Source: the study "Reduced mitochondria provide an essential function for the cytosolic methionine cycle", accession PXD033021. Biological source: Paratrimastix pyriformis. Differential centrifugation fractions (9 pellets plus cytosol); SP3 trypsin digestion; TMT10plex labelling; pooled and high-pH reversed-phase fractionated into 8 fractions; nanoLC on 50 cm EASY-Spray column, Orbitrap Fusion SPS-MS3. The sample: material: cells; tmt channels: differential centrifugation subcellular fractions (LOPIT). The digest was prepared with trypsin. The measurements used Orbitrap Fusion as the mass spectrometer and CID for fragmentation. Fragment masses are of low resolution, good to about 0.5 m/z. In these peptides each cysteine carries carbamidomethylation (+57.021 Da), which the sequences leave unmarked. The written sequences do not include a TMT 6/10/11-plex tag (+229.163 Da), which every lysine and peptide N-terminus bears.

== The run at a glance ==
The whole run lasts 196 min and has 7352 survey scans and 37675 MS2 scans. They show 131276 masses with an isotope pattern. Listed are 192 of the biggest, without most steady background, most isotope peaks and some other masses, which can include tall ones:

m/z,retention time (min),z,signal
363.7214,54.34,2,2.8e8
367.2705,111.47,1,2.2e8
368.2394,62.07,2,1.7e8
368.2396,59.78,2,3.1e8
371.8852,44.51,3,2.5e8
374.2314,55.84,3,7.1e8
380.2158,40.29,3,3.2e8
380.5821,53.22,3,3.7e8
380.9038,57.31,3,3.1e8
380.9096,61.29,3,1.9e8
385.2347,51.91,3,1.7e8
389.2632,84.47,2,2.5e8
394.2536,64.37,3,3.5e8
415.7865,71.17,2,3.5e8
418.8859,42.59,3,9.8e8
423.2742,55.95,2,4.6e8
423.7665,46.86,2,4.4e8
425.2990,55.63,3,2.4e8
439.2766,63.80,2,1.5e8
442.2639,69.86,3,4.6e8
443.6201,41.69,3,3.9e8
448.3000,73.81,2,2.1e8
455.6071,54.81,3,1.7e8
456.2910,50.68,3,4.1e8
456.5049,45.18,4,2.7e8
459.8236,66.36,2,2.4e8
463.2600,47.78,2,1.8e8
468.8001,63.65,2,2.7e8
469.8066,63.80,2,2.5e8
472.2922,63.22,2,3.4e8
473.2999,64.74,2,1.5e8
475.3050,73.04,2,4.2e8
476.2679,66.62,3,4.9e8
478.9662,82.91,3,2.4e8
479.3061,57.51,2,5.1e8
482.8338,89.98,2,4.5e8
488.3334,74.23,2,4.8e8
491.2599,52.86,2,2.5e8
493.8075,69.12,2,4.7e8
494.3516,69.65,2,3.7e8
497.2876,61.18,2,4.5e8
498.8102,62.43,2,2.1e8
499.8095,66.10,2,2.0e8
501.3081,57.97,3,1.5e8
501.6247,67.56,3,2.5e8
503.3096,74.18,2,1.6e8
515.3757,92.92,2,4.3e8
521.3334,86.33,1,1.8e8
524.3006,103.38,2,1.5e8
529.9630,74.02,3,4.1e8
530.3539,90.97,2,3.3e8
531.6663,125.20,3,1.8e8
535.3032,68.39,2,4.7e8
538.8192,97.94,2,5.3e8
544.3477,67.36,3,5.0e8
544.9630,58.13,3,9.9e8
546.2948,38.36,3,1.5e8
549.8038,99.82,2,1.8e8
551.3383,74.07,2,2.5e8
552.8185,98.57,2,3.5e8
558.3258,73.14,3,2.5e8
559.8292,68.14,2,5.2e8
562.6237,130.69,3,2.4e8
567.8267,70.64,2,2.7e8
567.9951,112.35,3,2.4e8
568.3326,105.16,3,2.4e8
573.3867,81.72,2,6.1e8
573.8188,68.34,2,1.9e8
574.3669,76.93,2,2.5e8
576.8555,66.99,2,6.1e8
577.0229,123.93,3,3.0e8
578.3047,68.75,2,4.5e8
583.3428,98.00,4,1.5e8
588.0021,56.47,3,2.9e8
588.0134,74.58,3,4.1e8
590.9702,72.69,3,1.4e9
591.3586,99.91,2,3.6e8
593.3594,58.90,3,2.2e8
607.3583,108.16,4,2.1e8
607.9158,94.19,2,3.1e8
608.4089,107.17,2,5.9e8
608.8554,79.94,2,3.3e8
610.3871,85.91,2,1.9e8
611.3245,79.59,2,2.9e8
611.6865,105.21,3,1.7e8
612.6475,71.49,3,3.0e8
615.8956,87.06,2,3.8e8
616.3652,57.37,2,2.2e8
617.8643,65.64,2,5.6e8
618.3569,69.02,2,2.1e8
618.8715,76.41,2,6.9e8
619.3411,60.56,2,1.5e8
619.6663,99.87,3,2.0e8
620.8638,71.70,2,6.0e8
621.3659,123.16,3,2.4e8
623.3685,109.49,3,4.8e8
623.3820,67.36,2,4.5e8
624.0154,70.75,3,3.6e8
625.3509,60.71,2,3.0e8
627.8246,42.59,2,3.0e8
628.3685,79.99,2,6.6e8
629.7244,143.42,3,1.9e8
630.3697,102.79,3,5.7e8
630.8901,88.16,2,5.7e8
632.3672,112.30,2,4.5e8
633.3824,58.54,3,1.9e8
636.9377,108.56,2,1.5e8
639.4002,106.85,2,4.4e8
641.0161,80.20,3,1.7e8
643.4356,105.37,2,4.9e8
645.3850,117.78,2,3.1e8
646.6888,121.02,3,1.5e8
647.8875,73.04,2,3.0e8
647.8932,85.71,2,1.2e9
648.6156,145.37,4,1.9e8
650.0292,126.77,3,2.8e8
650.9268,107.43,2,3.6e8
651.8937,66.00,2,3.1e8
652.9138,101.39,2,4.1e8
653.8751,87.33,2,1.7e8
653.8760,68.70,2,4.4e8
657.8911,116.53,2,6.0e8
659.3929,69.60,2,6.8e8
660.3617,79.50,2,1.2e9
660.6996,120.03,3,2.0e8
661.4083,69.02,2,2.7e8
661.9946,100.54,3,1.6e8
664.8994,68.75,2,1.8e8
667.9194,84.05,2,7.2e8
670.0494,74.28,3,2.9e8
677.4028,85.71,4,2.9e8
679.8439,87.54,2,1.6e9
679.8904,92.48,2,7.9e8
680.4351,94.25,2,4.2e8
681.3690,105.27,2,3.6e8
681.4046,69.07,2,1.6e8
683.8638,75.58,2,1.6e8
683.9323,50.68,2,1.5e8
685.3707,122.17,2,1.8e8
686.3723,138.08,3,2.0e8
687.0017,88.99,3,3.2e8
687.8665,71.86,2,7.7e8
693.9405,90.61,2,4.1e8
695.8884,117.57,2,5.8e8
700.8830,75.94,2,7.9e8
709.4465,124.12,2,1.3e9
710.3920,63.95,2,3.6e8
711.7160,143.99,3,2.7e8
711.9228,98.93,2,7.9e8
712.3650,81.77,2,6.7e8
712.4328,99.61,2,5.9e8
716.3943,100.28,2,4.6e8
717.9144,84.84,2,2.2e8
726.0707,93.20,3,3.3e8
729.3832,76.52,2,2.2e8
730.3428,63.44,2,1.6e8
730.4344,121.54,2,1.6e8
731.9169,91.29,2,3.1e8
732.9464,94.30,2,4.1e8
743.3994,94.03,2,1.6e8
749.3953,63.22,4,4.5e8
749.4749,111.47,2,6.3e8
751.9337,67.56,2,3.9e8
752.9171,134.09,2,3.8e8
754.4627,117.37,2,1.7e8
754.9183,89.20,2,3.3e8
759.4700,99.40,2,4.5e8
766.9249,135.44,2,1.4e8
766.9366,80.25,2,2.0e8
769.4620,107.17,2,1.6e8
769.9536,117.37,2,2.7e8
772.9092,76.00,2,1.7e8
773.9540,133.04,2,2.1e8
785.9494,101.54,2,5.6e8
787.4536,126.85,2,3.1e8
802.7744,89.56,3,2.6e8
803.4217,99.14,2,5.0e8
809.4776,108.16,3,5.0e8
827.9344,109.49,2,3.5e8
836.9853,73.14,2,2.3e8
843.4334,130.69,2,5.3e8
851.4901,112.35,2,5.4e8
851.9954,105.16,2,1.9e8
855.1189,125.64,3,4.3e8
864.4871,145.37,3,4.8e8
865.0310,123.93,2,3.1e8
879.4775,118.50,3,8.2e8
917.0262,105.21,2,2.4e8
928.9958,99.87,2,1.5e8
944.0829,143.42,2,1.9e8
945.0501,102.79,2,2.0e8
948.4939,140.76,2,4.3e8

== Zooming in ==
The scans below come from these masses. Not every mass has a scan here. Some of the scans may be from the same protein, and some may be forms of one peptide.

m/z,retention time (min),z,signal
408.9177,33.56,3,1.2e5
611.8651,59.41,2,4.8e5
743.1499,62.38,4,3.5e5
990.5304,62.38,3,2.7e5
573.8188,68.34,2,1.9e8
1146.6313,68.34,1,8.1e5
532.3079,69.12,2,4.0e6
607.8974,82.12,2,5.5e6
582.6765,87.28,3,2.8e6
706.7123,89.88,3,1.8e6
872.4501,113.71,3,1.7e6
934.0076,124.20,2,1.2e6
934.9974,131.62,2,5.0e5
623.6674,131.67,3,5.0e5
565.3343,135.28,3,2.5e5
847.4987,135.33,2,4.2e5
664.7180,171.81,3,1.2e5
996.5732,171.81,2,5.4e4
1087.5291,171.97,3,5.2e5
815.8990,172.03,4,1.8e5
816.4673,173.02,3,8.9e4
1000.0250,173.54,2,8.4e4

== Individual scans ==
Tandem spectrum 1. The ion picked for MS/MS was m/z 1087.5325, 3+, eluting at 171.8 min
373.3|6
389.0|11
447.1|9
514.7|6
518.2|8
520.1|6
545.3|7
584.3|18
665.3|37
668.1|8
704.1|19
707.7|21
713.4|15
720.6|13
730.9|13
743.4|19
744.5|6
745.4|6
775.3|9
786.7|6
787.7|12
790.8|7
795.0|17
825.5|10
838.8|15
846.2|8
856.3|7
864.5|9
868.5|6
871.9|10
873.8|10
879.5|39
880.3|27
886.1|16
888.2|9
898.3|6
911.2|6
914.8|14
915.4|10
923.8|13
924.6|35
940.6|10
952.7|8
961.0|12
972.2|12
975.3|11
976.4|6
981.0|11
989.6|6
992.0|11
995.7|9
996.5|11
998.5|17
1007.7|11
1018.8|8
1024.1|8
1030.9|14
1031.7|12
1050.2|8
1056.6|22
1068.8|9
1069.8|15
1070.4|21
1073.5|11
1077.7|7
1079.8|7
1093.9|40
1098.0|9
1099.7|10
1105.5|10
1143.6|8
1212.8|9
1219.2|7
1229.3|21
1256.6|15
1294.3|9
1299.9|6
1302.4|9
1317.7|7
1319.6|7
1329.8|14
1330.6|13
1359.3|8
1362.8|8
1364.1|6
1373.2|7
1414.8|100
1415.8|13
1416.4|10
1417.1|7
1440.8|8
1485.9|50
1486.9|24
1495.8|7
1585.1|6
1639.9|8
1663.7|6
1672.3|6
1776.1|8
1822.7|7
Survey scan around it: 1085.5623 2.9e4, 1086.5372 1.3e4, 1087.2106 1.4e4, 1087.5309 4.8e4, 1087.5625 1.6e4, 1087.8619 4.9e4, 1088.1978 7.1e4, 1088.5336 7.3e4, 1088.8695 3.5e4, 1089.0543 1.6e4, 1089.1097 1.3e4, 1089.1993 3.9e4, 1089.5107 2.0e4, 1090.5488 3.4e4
Leading candidate: AGLIEETISDAMESVAPVNEAEADAEVDR
Estimated confidence: almost certain, 99%
Other candidates: none
From: Charged multivesicular body protein 3 (PAPYR_1902, A0ABQ8UUL9)
Peak labels: 389.0 y3 | 518.2 y4 | 584.3 b4 | 665.3 b11(2+) | 704.1 y6 | 713.4 b5 | 743.4 y14(2+) | 775.3 y7 | 838.8 b14(2+) | 879.5 b15-18(2+) | 975.3 y9 | 976.4 y9 M+1 | 1056.6 b8 | 1093.9 y21-18(2+) | 1317.7 y12 | 1329.8 b11 | 1414.8 y13 | 1415.8 y13 M+1 | 1485.9 y14 or b27(2+) | 1776.1 b15

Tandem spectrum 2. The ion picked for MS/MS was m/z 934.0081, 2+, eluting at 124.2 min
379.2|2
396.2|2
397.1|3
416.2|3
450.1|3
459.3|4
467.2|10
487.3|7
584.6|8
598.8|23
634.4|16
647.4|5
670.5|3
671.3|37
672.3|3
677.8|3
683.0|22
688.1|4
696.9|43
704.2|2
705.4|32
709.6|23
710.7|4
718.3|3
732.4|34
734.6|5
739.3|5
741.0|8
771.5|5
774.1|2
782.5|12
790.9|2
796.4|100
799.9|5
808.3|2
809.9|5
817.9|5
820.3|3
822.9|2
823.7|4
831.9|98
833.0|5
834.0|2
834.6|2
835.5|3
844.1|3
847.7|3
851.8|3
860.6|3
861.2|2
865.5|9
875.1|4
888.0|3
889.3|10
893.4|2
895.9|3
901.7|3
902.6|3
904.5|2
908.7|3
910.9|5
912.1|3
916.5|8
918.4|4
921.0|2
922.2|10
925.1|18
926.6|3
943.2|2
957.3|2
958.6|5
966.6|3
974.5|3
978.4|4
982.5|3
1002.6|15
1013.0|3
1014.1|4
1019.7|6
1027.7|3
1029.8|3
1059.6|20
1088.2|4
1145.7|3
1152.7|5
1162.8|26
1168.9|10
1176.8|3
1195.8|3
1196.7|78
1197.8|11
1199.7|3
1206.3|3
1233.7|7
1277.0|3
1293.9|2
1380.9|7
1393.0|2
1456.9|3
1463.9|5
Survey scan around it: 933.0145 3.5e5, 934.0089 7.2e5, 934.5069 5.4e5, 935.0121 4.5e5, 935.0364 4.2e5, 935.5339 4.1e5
Leading candidate: SGLFAPSLGHPVAQAW
Estimated confidence: almost certain, 99%
Other candidates: none
From: Aminomethyltransferase (PAPYR_11848, A0ABQ8U2Y0)
Peak labels: 459.3 a3 | 487.3 b3 | 598.8 b10(2+) | 634.4 b4 | 671.3 y6 | 672.3 y6 M+1 | 696.9 b12(2+) | 705.4 b5 | 732.4 b13(2+) | 796.4 b14(2+) | 808.3 y7 | 831.9 b15(2+) | 865.5 y8 | 889.3 b7 | 925.1 p-18(2+) | 1002.6 b8 | 1059.6 b9 | 1196.7 b10 | 1197.8 b10 M+1 | 1233.7 y12 | 1463.9 b13

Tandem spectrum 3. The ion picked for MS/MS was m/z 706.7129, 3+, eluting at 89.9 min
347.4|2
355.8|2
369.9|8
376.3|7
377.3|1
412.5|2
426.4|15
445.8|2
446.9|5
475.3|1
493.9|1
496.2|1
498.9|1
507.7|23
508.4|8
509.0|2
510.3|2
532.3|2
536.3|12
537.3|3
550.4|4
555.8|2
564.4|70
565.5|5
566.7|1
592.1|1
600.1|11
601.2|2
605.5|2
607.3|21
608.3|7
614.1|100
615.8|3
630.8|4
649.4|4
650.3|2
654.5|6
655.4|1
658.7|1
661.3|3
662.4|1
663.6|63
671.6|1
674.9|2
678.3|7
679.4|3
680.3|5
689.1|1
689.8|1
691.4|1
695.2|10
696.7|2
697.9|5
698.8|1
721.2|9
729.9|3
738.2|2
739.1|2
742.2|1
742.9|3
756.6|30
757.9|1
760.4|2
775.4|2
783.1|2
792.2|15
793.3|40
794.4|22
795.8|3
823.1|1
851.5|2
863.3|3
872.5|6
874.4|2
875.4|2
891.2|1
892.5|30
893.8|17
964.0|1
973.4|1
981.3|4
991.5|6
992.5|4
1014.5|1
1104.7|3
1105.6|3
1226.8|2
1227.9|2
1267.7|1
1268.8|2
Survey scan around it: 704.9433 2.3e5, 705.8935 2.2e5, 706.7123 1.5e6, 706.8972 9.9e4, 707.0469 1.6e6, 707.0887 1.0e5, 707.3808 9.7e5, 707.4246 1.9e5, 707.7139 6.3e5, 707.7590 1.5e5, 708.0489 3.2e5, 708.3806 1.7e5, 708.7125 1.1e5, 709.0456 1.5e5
Leading candidate: CPNHLYLVVN[Deamidated]AACK
Estimated confidence: highly likely, 95%
Other candidates: none
From: Aminomethyltransferase (PAPYR_11848, A0ABQ8U2Y0)
Peak labels: 369.9 b4(2+) | 376.3 y1 | 377.3 y1 M+1 | 426.4 b5(2+) | 446.9 y6(2+) | 507.7 b6(2+) | 536.3 y2 | 537.3 y2 M+1 | 564.4 b7(2+) | 607.3 y3 | 608.3 y3 M+1 | 614.1 b8(2+) | 654.5 b9-18(2+) | 661.3 y4-17 | 662.4 y4-17 M+1 | 663.6 b9(2+) | 678.3 y4 | 679.4 y4 M+1 | 721.2 b4-17 or b10(2+) | 756.6 b11(2+) | 775.4 y5-18 | 792.2 b12(2+) | 793.3 y5 | 794.4 y5 M+1 | 851.5 b5 | 874.4 y6-18 | 892.5 y6 | 991.5 y7 | 992.5 y7 M+1 | 1104.7 y8 | 1105.6 y8 M+1

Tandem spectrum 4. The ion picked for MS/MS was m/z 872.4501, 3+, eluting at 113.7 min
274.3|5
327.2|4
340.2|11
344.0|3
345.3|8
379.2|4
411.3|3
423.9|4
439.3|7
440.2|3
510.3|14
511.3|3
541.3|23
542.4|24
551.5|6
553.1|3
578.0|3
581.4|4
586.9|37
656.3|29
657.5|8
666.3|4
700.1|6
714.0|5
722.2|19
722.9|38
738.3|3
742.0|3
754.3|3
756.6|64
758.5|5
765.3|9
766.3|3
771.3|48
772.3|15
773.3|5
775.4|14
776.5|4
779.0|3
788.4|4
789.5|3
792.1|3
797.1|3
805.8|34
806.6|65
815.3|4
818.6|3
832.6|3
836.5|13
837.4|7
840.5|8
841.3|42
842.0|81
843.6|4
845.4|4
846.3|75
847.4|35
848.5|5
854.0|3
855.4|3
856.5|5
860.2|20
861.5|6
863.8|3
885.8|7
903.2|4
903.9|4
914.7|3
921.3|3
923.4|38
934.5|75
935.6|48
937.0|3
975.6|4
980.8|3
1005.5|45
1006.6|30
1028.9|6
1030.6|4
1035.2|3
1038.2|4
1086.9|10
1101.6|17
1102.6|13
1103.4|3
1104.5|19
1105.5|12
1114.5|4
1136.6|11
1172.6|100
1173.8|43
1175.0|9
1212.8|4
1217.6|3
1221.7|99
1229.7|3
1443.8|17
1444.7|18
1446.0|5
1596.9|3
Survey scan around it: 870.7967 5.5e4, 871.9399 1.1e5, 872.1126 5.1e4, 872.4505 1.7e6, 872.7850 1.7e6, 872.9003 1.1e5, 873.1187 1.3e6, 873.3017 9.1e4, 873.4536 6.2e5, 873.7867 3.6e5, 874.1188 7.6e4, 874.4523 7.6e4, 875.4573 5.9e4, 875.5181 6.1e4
Leading candidate: MQQSAAPSAAPEIVAYDDPVAVR
Estimated confidence: almost certain, 99%
Other candidates: none
From: Lysosomal dipeptide transporter MFSD1 (PAPYR_1463, A0ABQ8UUQ5)
Peak labels: 274.3 y2 | 327.2 y3-18 | 345.3 y3 | 541.3 y5 | 586.9 b10(2+) | 656.3 y6 | 657.5 y6 M+1 | 722.9 y13(2+) | 754.3 y7-17 | 756.6 b13(2+) | 771.3 y7 | 772.3 y7 M+1 | 775.4 b5 | 776.5 b5 M+1 | 805.8 b14(2+) | 841.3 b15(2+) | 846.3 b6 | 847.4 b6 M+1 | 923.4 b16(2+) | 934.5 y8 | 935.6 y8 M+1 | 1005.5 y9 | 1006.6 y9 M+1 | 1028.9 b18-18(2+) | 1030.6 b8 | 1086.9 b19(2+) | 1101.6 b9 | 1102.6 b9 M+1 | 1104.5 y10 | 1105.5 y10 M+1 | 1172.6 b10 | 1217.6 y11 | 1443.8 y13 | 1444.7 y13 M+1

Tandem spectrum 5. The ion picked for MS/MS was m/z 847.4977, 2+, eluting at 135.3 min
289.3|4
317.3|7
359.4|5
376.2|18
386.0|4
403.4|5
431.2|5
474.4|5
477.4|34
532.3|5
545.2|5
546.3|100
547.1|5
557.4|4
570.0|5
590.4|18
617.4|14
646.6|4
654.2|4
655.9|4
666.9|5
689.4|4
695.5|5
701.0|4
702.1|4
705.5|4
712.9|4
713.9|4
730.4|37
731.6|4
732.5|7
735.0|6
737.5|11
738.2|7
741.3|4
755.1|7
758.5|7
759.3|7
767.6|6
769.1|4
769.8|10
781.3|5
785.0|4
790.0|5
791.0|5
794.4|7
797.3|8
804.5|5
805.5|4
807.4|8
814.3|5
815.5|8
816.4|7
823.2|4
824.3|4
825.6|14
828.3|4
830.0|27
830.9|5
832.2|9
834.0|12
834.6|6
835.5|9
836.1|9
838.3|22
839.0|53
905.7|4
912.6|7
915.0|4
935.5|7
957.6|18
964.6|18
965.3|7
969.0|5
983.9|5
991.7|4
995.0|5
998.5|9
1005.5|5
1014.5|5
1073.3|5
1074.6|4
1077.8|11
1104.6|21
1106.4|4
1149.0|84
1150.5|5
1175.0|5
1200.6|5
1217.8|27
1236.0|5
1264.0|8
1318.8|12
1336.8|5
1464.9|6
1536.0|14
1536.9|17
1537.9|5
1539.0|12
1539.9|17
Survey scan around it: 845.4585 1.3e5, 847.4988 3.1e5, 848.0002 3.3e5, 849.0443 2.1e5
Leading candidate: SNDALLNFLTK
Estimated confidence: almost certain, 99%
Other candidates: none
From: Protein kinase domain-containing protein (PAPYR_3633, A0ABQ8UM37)
Peak labels: 289.3 a1 | 317.3 b1 | 359.4 y1-17 | 376.2 y1 | 403.4 a2 | 431.2 b2 | 477.4 y2 | 546.3 b3 | 547.1 b3 M+1 | 590.4 y3 | 617.4 b4 | 730.4 b5 | 731.6 b5 M+1 | 737.5 y4 | 825.6 b6-18 | 834.6 y5-17 | 839.0 p-18(2+) | 957.6 b7 | 964.6 y6 | 1077.8 y7 | 1104.6 b8 | 1149.0 y8 | 1200.6 b9-17 | 1217.8 b9 | 1264.0 y9 | 1318.8 b10

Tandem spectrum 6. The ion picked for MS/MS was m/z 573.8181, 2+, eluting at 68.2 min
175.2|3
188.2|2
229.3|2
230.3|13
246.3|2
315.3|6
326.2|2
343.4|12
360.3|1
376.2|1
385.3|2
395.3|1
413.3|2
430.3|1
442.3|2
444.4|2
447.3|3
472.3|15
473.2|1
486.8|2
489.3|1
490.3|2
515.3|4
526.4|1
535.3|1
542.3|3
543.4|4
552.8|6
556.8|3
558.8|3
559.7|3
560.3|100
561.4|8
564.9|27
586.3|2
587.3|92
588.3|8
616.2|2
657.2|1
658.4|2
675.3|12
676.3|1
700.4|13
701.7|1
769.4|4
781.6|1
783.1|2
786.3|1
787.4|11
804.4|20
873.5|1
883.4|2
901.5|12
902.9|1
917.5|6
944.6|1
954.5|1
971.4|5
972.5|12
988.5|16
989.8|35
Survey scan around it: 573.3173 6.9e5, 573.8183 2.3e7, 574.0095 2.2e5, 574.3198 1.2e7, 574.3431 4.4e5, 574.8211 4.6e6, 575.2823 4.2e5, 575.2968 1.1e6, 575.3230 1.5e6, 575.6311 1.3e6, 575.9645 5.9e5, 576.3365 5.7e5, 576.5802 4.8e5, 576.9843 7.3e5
Leading candidate: IEDLSNAR
Estimated confidence: almost certain, 99%
Other candidates: none
From: Aminomethyltransferase (PAPYR_11848, A0ABQ8U2Y0)
Peak labels: 175.2 y1 | 229.3 y2-17 | 315.3 a1 | 343.4 b1 | 444.4 a2 | 447.3 y4 | 472.3 b2 | 473.2 b2 M+1 | 542.3 y5-18 | 543.4 y5-17 | 560.3 y5 | 561.4 y5 M+1 | 564.9 p-18(2+) | 587.3 b3 | 588.3 b3 M+1 | 675.3 y6 | 676.3 y6 M+1 | 700.4 b4 | 769.4 b5-18 | 787.4 b5 | 804.4 y7 | 883.4 b6-18 | 901.5 b6 | 972.5 b7

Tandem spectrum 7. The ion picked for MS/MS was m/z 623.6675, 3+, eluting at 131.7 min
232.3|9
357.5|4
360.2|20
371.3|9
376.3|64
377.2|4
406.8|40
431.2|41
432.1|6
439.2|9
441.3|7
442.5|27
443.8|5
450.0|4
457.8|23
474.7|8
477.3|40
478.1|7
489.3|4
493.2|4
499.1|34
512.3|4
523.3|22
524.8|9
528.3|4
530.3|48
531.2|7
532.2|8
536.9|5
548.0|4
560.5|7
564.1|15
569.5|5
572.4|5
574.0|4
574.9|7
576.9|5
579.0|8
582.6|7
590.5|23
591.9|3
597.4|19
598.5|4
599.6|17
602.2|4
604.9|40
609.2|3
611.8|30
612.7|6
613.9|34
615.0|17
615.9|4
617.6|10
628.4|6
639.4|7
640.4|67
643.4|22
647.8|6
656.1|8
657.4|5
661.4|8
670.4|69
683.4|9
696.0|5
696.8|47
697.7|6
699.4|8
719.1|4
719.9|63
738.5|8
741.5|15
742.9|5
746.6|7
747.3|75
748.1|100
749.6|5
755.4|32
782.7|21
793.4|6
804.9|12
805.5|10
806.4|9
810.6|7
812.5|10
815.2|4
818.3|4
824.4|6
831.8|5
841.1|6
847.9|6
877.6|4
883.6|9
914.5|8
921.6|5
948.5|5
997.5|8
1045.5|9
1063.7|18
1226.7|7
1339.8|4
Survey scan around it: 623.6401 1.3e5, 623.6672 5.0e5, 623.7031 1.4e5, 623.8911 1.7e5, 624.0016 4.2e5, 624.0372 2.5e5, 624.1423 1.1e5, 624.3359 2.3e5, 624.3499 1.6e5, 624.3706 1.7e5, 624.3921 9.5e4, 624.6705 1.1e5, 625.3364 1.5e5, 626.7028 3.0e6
Leading candidate: LWQGYADYLVAQGR
Estimated confidence: almost certain, 99%
Other candidates: none
From: Pre-mRNA-processing factor 39 (PAPYR_996, A0ABQ8UTB1)
Peak labels: 232.3 y2 | 360.2 y3 | 431.2 y4 | 432.1 y4 M+1 | 439.2 b5(2+) | 523.3 b7-18(2+) | 530.3 y5 | 531.2 y5 M+1 | 604.9 b8-18(2+) | 613.9 b8(2+) | 639.4 b3-18 | 640.4 b3-17 | 643.4 y6 | 657.4 b3 | 670.4 b9(2+) | 719.9 b10(2+) | 755.4 b11(2+) | 847.9 b13(2+) | 877.6 b5 | 921.6 y8 | 948.5 b6 | 1045.5 b7-18 | 1063.7 b7 | 1226.7 b8

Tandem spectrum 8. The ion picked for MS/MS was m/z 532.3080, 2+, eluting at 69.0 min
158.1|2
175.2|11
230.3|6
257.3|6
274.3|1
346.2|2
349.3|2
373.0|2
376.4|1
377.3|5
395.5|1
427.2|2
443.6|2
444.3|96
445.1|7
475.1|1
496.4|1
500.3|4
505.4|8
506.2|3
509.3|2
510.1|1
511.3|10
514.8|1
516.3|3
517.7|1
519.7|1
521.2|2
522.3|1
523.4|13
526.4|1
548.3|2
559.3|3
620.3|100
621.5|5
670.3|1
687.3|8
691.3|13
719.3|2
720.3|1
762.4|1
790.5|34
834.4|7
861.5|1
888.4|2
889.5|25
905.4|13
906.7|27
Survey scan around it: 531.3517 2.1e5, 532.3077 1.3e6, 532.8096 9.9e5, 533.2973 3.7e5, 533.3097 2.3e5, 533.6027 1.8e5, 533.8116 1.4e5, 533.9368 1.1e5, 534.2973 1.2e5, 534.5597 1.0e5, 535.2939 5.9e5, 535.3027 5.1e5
Leading candidate: FQN[Deamidated]AVVR
Estimated confidence: almost certain, 99%
Other candidates: none
From: Aminomethyltransferase (PAPYR_11848, A0ABQ8U2Y0)
Peak labels: 175.2 y1 | 257.3 y2-17 | 349.3 a1 | 377.3 b1 | 444.3 y4 | 445.1 y4 M+1 | 505.4 b2 | 523.4 p-18(2+) | 559.3 y5 | 620.3 b3 | 621.5 b3 M+1 | 687.3 y6 | 691.3 b4 | 790.5 b5 | 889.5 b6

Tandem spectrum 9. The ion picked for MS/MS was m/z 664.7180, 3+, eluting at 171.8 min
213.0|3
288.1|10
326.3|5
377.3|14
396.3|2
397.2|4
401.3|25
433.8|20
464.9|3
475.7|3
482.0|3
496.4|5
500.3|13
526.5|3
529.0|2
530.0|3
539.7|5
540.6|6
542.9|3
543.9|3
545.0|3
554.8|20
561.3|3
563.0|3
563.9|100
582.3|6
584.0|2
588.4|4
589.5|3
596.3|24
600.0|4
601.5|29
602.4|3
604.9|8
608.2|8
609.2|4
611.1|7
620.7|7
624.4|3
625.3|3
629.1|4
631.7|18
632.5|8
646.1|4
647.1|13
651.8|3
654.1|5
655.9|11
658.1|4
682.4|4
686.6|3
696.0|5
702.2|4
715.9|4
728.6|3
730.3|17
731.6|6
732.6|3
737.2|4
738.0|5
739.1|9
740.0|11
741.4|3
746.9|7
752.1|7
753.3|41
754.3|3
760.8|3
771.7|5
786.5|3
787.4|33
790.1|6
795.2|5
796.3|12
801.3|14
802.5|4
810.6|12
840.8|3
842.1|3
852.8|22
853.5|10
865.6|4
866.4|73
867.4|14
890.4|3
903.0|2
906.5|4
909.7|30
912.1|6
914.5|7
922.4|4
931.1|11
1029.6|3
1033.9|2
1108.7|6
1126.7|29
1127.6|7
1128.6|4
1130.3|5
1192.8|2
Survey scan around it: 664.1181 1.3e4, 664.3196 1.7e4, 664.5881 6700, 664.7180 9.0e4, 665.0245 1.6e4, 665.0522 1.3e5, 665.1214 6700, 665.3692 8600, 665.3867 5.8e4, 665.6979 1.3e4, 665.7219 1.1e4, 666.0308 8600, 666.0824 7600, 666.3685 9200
Leading candidate: AYFAALPDIAETVLLR
Estimated confidence: almost certain, 99%
Other candidates: none
From: Methyltransferase FkbM domain-containing protein (PAPYR_5909, A0ABQ8ULJ6)
Peak labels: 288.1 y2 | 377.3 b5(2+) | 401.3 y3 | 433.8 b6(2+) | 500.3 y4 | 554.8 y10-18(2+) | 563.9 y10(2+) | 596.3 b9(2+) | 601.5 y5 | 602.4 y5 M+1 | 631.7 b10(2+) | 647.1 y12-18(2+) | 655.9 y12(2+) | 730.3 y6 | 753.3 b5 | 754.3 b5 M+1 | 787.4 b13-18(2+) | 796.3 b13(2+) | 801.3 y7 | 802.5 y7 M+1 | 852.8 b14(2+) | 866.4 b6 | 867.4 b6 M+1 | 909.7 b15(2+) | 914.5 y8 | 1029.6 y9 | 1126.7 y10 | 1127.6 y10 M+1

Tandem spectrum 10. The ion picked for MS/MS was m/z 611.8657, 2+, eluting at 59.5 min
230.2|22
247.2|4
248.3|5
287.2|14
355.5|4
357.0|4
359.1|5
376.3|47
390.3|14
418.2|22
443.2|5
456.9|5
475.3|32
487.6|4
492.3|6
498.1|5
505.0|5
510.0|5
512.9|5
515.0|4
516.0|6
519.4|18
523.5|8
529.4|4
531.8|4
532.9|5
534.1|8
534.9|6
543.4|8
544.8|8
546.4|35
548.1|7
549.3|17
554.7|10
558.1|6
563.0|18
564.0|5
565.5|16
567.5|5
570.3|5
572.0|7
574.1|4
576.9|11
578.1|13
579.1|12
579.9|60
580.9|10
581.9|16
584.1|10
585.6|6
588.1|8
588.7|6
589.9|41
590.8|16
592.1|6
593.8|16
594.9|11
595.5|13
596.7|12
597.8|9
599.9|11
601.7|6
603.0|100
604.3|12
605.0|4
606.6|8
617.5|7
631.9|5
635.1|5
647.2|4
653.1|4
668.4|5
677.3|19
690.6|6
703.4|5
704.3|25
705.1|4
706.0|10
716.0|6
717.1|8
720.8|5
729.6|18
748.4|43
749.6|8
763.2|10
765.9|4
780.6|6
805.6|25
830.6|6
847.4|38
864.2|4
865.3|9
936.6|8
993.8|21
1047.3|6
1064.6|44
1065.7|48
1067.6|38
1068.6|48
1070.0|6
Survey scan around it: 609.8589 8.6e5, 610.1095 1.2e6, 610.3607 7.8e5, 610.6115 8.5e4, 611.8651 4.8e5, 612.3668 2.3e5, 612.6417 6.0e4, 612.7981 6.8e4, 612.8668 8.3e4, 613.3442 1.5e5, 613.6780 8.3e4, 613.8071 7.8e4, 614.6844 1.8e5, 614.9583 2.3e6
Leading candidate: GMTSAAVK
Estimated confidence: almost certain, 99%
Other candidates: none
From: Lysosomal dipeptide transporter MFSD1 (PAPYR_1463, A0ABQ8UUQ5)
Peak labels: 287.2 b1 | 376.3 y1 | 390.3 a2 | 418.2 b2 | 475.3 y2 | 519.4 b3 | 529.4 y3-17 | 546.4 y3 | 603.0 p-18(2+) | 617.5 y4 | 677.3 b5 | 704.3 y5 | 705.1 y5 M+1 | 748.4 b6 | 805.6 y6 | 847.4 b7 | 936.6 y7

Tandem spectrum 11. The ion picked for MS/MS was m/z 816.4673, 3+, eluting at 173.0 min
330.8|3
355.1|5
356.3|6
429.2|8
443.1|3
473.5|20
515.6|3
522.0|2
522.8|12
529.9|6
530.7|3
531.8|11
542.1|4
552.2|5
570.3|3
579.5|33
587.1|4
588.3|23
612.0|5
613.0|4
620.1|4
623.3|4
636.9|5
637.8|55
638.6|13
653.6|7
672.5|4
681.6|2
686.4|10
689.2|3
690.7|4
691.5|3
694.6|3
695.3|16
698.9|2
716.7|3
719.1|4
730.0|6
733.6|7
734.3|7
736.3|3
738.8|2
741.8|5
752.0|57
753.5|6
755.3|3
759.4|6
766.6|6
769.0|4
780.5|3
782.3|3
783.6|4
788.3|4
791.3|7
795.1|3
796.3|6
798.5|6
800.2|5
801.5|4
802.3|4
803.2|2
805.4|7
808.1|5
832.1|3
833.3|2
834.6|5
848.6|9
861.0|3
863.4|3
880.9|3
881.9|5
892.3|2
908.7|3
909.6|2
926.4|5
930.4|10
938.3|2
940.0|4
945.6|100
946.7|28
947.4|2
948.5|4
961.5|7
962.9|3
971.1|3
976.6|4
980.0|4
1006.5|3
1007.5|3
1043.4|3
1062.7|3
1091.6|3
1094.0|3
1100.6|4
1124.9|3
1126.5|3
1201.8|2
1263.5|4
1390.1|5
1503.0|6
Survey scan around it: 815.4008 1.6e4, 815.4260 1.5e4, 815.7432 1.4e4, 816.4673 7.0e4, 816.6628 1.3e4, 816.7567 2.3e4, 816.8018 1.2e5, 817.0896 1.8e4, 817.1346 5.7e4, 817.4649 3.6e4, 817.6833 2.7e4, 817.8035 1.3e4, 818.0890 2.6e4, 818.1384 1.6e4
Leading candidate: GPETTVFTLVDLPDPIFK
Estimated confidence: highly likely, 90%
Other candidates: none
From: Methyltransferase FkbM domain-containing protein (PAPYR_5909, A0ABQ8ULJ6)
Peak labels: 356.3 a2 | 473.5 y6(2+) | 531.8 b8(2+) | 579.5 b9-18(2+) | 588.3 b9(2+) | 637.8 b10(2+) | 686.4 b11-18(2+) | 695.3 b11(2+) | 733.6 y4 | 752.0 b12(2+) | 848.6 y5 | 945.6 y6 | 946.7 y6 M+1 | 961.5 b7 | 1062.7 b8 | 1503.0 b12

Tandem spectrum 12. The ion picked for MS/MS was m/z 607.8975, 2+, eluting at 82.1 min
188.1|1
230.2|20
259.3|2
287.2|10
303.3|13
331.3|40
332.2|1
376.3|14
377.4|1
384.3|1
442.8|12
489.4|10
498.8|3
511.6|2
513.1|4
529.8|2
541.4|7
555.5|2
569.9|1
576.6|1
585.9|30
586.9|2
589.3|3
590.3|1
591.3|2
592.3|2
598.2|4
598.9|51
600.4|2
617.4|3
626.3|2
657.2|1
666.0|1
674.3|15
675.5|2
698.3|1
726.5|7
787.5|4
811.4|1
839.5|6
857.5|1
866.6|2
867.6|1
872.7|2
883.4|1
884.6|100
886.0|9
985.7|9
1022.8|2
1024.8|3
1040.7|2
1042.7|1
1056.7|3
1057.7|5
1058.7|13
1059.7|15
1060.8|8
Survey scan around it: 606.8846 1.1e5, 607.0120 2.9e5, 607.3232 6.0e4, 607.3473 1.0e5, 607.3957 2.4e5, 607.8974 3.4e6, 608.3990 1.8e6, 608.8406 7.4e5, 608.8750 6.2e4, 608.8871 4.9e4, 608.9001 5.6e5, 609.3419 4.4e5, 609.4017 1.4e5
Leading candidate: TPLGQLK
Estimated confidence: almost certain, 99%
Other candidates: none
From: Pre-mRNA-processing factor 39 (PAPYR_996, A0ABQ8UTB1)
Peak labels: 303.3 a1 | 331.3 b1 | 376.3 y1 | 377.4 y1 M+1 | 442.8 y6(2+) | 489.4 y2 | 541.4 b3 | 598.2 b4 | 598.9 p-18(2+) | 617.4 y3 | 674.3 y4 | 675.5 y4 M+1 | 726.5 b5 | 787.5 y5 | 839.5 b6 | 884.6 y6

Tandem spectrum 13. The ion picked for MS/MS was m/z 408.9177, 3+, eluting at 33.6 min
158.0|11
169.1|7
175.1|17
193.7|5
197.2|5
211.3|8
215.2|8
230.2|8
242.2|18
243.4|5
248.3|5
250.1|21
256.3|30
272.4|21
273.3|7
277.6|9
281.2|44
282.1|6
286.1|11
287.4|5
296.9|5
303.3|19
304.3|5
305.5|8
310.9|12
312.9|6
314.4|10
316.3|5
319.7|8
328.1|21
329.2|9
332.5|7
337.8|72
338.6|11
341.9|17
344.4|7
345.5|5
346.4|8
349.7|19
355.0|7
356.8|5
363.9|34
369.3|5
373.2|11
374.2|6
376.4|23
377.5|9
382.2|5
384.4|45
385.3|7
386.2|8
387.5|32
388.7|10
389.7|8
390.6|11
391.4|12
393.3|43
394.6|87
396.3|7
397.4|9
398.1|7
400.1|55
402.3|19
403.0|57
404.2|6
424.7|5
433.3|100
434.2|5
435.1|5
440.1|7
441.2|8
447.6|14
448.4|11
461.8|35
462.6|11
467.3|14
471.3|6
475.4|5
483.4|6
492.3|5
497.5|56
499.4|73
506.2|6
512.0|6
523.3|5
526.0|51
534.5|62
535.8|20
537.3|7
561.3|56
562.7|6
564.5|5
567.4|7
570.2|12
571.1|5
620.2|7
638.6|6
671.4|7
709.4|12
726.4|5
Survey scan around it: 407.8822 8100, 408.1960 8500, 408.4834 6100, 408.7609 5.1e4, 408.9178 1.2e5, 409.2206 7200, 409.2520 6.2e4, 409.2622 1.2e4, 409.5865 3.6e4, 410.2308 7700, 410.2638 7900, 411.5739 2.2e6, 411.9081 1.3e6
Leading candidate: RPATAPVAGR
Estimated confidence: almost certain, 99%
Other candidates: none
From: Protein kinase domain-containing protein (PAPYR_3633, A0ABQ8UM37)
Peak labels: 175.1 y1 | 250.1 y5(2+) | 286.1 y6(2+) or y3-17 | 303.3 y3 | 363.9 b5(2+) | 384.4 y4-18 | 402.3 y4 | 403.0 p-18(3+) | 461.8 b7(2+) | 483.4 b2 | 497.5 b8(2+) | 499.4 y5 | 526.0 b9(2+) | 671.4 y7 | 726.4 b5

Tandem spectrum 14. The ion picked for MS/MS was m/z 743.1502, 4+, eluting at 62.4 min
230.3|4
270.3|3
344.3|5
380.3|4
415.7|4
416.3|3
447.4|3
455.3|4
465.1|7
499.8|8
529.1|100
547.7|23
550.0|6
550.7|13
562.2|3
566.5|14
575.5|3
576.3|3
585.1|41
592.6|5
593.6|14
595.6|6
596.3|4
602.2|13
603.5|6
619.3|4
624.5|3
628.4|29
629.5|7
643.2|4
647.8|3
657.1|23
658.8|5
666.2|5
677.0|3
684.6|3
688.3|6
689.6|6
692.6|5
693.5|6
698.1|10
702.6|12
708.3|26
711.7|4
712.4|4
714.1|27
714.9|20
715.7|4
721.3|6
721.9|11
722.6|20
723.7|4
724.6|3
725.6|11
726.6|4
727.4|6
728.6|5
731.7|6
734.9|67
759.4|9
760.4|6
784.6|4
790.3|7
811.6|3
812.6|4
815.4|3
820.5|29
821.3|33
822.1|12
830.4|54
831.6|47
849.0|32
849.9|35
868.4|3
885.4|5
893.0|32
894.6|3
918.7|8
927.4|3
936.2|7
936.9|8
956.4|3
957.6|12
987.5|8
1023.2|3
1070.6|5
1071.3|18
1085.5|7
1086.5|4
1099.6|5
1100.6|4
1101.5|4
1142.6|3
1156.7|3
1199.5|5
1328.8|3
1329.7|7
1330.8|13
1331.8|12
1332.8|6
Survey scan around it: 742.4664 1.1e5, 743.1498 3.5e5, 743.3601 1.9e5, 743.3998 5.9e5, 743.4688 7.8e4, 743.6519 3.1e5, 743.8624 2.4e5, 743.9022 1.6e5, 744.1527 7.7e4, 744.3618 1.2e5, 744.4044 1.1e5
Leading candidate: QGDSAAAPATSSGPASEAQPKPEK
Estimated confidence: almost certain, 99%
Other candidates: none
From: Pre-mRNA-processing factor 39 (PAPYR_996, A0ABQ8UTB1)
Peak labels: 499.8 b9(2+) | 529.1 y5(2+) | 566.5 y12(3+) | 602.2 y3 | 628.4 b12-18(2+) or y7(2+) | 688.3 b5 | 714.1 y17(3+) or b14(2+) | 759.4 b6 | 820.5 y11(2+) | 830.4 b7 | 849.0 y12(2+) | 936.2 y14(2+) | 957.6 b19(2+) | 1070.6 y17(2+) | 1099.6 b10 | 1100.6 b10 M+1 | 1330.8 b13 | 1331.8 b13 M+1

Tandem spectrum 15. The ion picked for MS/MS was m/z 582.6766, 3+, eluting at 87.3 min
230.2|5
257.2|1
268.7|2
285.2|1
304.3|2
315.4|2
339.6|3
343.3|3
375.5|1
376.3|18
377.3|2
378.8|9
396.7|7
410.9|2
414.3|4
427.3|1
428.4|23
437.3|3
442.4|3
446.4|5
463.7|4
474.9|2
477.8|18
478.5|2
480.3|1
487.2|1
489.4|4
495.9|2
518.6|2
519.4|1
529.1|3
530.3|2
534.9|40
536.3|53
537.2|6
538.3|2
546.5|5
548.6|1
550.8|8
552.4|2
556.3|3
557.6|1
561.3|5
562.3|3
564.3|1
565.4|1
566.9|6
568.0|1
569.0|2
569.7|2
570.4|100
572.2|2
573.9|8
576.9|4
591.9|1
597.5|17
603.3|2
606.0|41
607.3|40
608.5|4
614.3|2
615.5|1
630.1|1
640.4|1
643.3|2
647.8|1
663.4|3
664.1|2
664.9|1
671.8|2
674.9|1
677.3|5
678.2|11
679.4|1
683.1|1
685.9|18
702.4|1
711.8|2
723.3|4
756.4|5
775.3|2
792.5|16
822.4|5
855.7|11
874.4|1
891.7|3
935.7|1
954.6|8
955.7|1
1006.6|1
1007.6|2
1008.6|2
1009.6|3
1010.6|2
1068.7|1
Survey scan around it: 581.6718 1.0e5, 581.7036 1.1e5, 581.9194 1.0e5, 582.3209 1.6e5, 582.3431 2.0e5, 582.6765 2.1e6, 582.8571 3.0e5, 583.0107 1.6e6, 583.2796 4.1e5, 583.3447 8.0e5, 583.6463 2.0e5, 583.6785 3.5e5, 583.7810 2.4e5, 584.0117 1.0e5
Against scan 3, this peptide measures about 372.11 Da lighter. Recurring here: scan 3's y1, y2, y3 and y4. Moved by the same mass, divided by the ion's charge: that scan's b7(2+) to 378.8 (b4(2+) here), b8(2+) to 428.4 (b5(2+) here), b9(2+) to 477.8 (b6(2+) here), b11(2+) to 570.4 (b8(2+) here), b12(2+) to 606.0 (b9(2+) here).
Leading candidate: HLYLVVNAACK
Estimated confidence: almost certain, 99%
Other candidates: none
From: Aminomethyltransferase (PAPYR_11848, A0ABQ8U2Y0)
Peak labels: 268.7 y2(2+) | 376.3 y1 | 377.3 y1 M+1 | 378.8 b4(2+) | 396.7 y5(2+) | 428.4 b5(2+) | 446.4 y6(2+) | 477.8 b6(2+) | 495.9 y7(2+) | 534.9 b7(2+) | 536.3 y2 | 537.2 y2 M+1 | 570.4 b8(2+) | 606.0 b9(2+) | 607.3 y3 | 608.5 y3 M+1 | 643.3 b3 | 678.2 y4 | 679.4 y4 M+1 | 685.9 b10(2+) | 756.4 b4 | 792.5 y5 | 855.7 b5 | 954.6 b6 | 955.7 b6 M+1

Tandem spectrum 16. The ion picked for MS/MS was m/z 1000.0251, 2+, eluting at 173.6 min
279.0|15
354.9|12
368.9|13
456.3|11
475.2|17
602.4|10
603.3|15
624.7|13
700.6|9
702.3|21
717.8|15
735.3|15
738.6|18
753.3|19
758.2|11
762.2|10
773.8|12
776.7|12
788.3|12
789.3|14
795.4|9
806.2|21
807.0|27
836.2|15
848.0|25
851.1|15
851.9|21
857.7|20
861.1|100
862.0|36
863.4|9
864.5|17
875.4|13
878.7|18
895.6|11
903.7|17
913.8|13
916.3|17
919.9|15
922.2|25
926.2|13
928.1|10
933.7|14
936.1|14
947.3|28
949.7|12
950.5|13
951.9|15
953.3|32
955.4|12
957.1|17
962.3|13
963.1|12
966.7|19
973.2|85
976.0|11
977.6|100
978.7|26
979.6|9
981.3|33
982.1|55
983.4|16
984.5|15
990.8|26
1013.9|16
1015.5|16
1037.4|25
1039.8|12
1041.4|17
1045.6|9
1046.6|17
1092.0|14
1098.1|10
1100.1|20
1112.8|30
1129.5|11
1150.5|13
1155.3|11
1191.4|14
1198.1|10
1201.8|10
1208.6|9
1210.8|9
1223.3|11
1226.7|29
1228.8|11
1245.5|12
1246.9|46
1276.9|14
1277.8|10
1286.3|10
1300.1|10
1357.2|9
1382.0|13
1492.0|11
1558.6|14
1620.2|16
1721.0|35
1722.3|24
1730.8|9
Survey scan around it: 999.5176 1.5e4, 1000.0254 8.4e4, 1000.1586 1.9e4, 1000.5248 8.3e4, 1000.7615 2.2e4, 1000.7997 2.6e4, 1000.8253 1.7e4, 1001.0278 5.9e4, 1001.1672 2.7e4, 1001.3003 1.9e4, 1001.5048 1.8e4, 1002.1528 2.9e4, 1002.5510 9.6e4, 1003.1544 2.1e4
Leading candidate: LLFGIGSESIGMGQTPY
Estimated confidence: more likely than not, 75%
Other candidates: none
From: Lysosomal dipeptide transporter MFSD1 (PAPYR_1463, A0ABQ8UUQ5), if the peptide is right
Peak labels: 279.0 y2 | 456.3 b2 | 753.3 y7 | 773.8 b5 | 953.3 y9 | 1046.6 b8 | 1208.6 y12-18 | 1226.7 y12 | 1228.8 b10-18 | 1246.9 b10 | 1492.0 b13 | 1721.0 b15

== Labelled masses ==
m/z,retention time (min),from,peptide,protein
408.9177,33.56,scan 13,RPATAPVAGR,Protein kinase domain-containing protein (A0ABQ8UM37)
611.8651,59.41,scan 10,GMTSAAVK,Lysosomal dipeptide transporter MFSD1 (A0ABQ8UUQ5)
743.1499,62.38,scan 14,QGDSAAAPATSSGPASEAQPKPEK,Pre-mRNA-processing factor 39 (A0ABQ8UTB1)
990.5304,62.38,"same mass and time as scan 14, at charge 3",QGDSAAAPATSSGPASEAQPKPEK,Pre-mRNA-processing factor 39 (A0ABQ8UTB1)
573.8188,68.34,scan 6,IEDLSNAR,Aminomethyltransferase (A0ABQ8U2Y0)
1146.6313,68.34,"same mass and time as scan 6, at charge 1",IEDLSNAR,Aminomethyltransferase (A0ABQ8U2Y0)
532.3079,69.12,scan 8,FQN[Deamidated]AVVR,Aminomethyltransferase (A0ABQ8U2Y0)
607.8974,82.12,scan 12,TPLGQLK,Pre-mRNA-processing factor 39 (A0ABQ8UTB1)
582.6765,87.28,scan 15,HLYLVVNAACK,Aminomethyltransferase (A0ABQ8U2Y0)
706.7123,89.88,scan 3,CPNHLYLVVN[Deamidated]AACK,Aminomethyltransferase (A0ABQ8U2Y0)
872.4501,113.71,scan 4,MQQSAAPSAAPEIVAYDDPVAVR,Lysosomal dipeptide transporter MFSD1 (A0ABQ8UUQ5)
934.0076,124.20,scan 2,SGLFAPSLGHPVAQAW,Aminomethyltransferase (A0ABQ8U2Y0)
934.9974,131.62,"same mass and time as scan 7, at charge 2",LWQGYADYLVAQGR,Pre-mRNA-processing factor 39 (A0ABQ8UTB1)
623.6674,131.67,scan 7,LWQGYADYLVAQGR,Pre-mRNA-processing factor 39 (A0ABQ8UTB1)
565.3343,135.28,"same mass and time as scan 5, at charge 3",SNDALLNFLTK,Protein kinase domain-containing protein (A0ABQ8UM37)
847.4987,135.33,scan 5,SNDALLNFLTK,Protein kinase domain-containing protein (A0ABQ8UM37)
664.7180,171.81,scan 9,AYFAALPDIAETVLLR,Methyltransferase FkbM domain-containing protein (A0ABQ8ULJ6)
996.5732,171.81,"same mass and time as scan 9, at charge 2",AYFAALPDIAETVLLR,Methyltransferase FkbM domain-containing protein (A0ABQ8ULJ6)
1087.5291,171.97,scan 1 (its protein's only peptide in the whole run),AGLIEETISDAMESVAPVNEAEADAEVDR,Charged multivesicular body protein 3 (A0ABQ8UUL9) (rests on one peptide)
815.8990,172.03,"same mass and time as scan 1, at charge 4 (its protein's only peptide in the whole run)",AGLIEETISDAMESVAPVNEAEADAEVDR,Charged multivesicular body protein 3 (A0ABQ8UUL9) (rests on one peptide)
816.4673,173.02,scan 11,GPETTVFTLVDLPDPIFK,Methyltransferase FkbM domain-containing protein (A0ABQ8ULJ6)
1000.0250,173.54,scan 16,LLFGIGSESIGMGQTPY (uncertain),"Lysosomal dipeptide transporter MFSD1 (A0ABQ8UUQ5), if the peptide is right"

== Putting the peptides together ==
- Scans 2, 3, 6, 8 and 15: 5 peptides of Aminomethyltransferase (PAPYR_11848, A0ABQ8U2Y0). These scans cover residues 175-188, 211-218, 393-408 and 428-434 of its 459 residues.
- Scans 4 and 10: 2 peptides of Lysosomal dipeptide transporter MFSD1 (PAPYR_1463, A0ABQ8UUQ5). These scans cover residues 289-296 and 506-528 of its 549 residues. Scan 16 may belong here too.
- Scans 5 and 13: 2 peptides of Protein kinase domain-containing protein (PAPYR_3633, A0ABQ8UM37). These scans cover residues 18-28 and 633-642 of its 4056 residues.
- Scans 7, 12 and 14: 3 peptides of Pre-mRNA-processing factor 39 (PAPYR_996, A0ABQ8UTB1). These scans cover residues 30-53, 221-234 and 248-254 of its 331 residues.
- Scans 9 and 11: 2 peptides of Methyltransferase FkbM domain-containing protein (PAPYR_5909, A0ABQ8ULJ6). These scans cover residues 1130-1147 and 1260-1275 of its 1866 residues.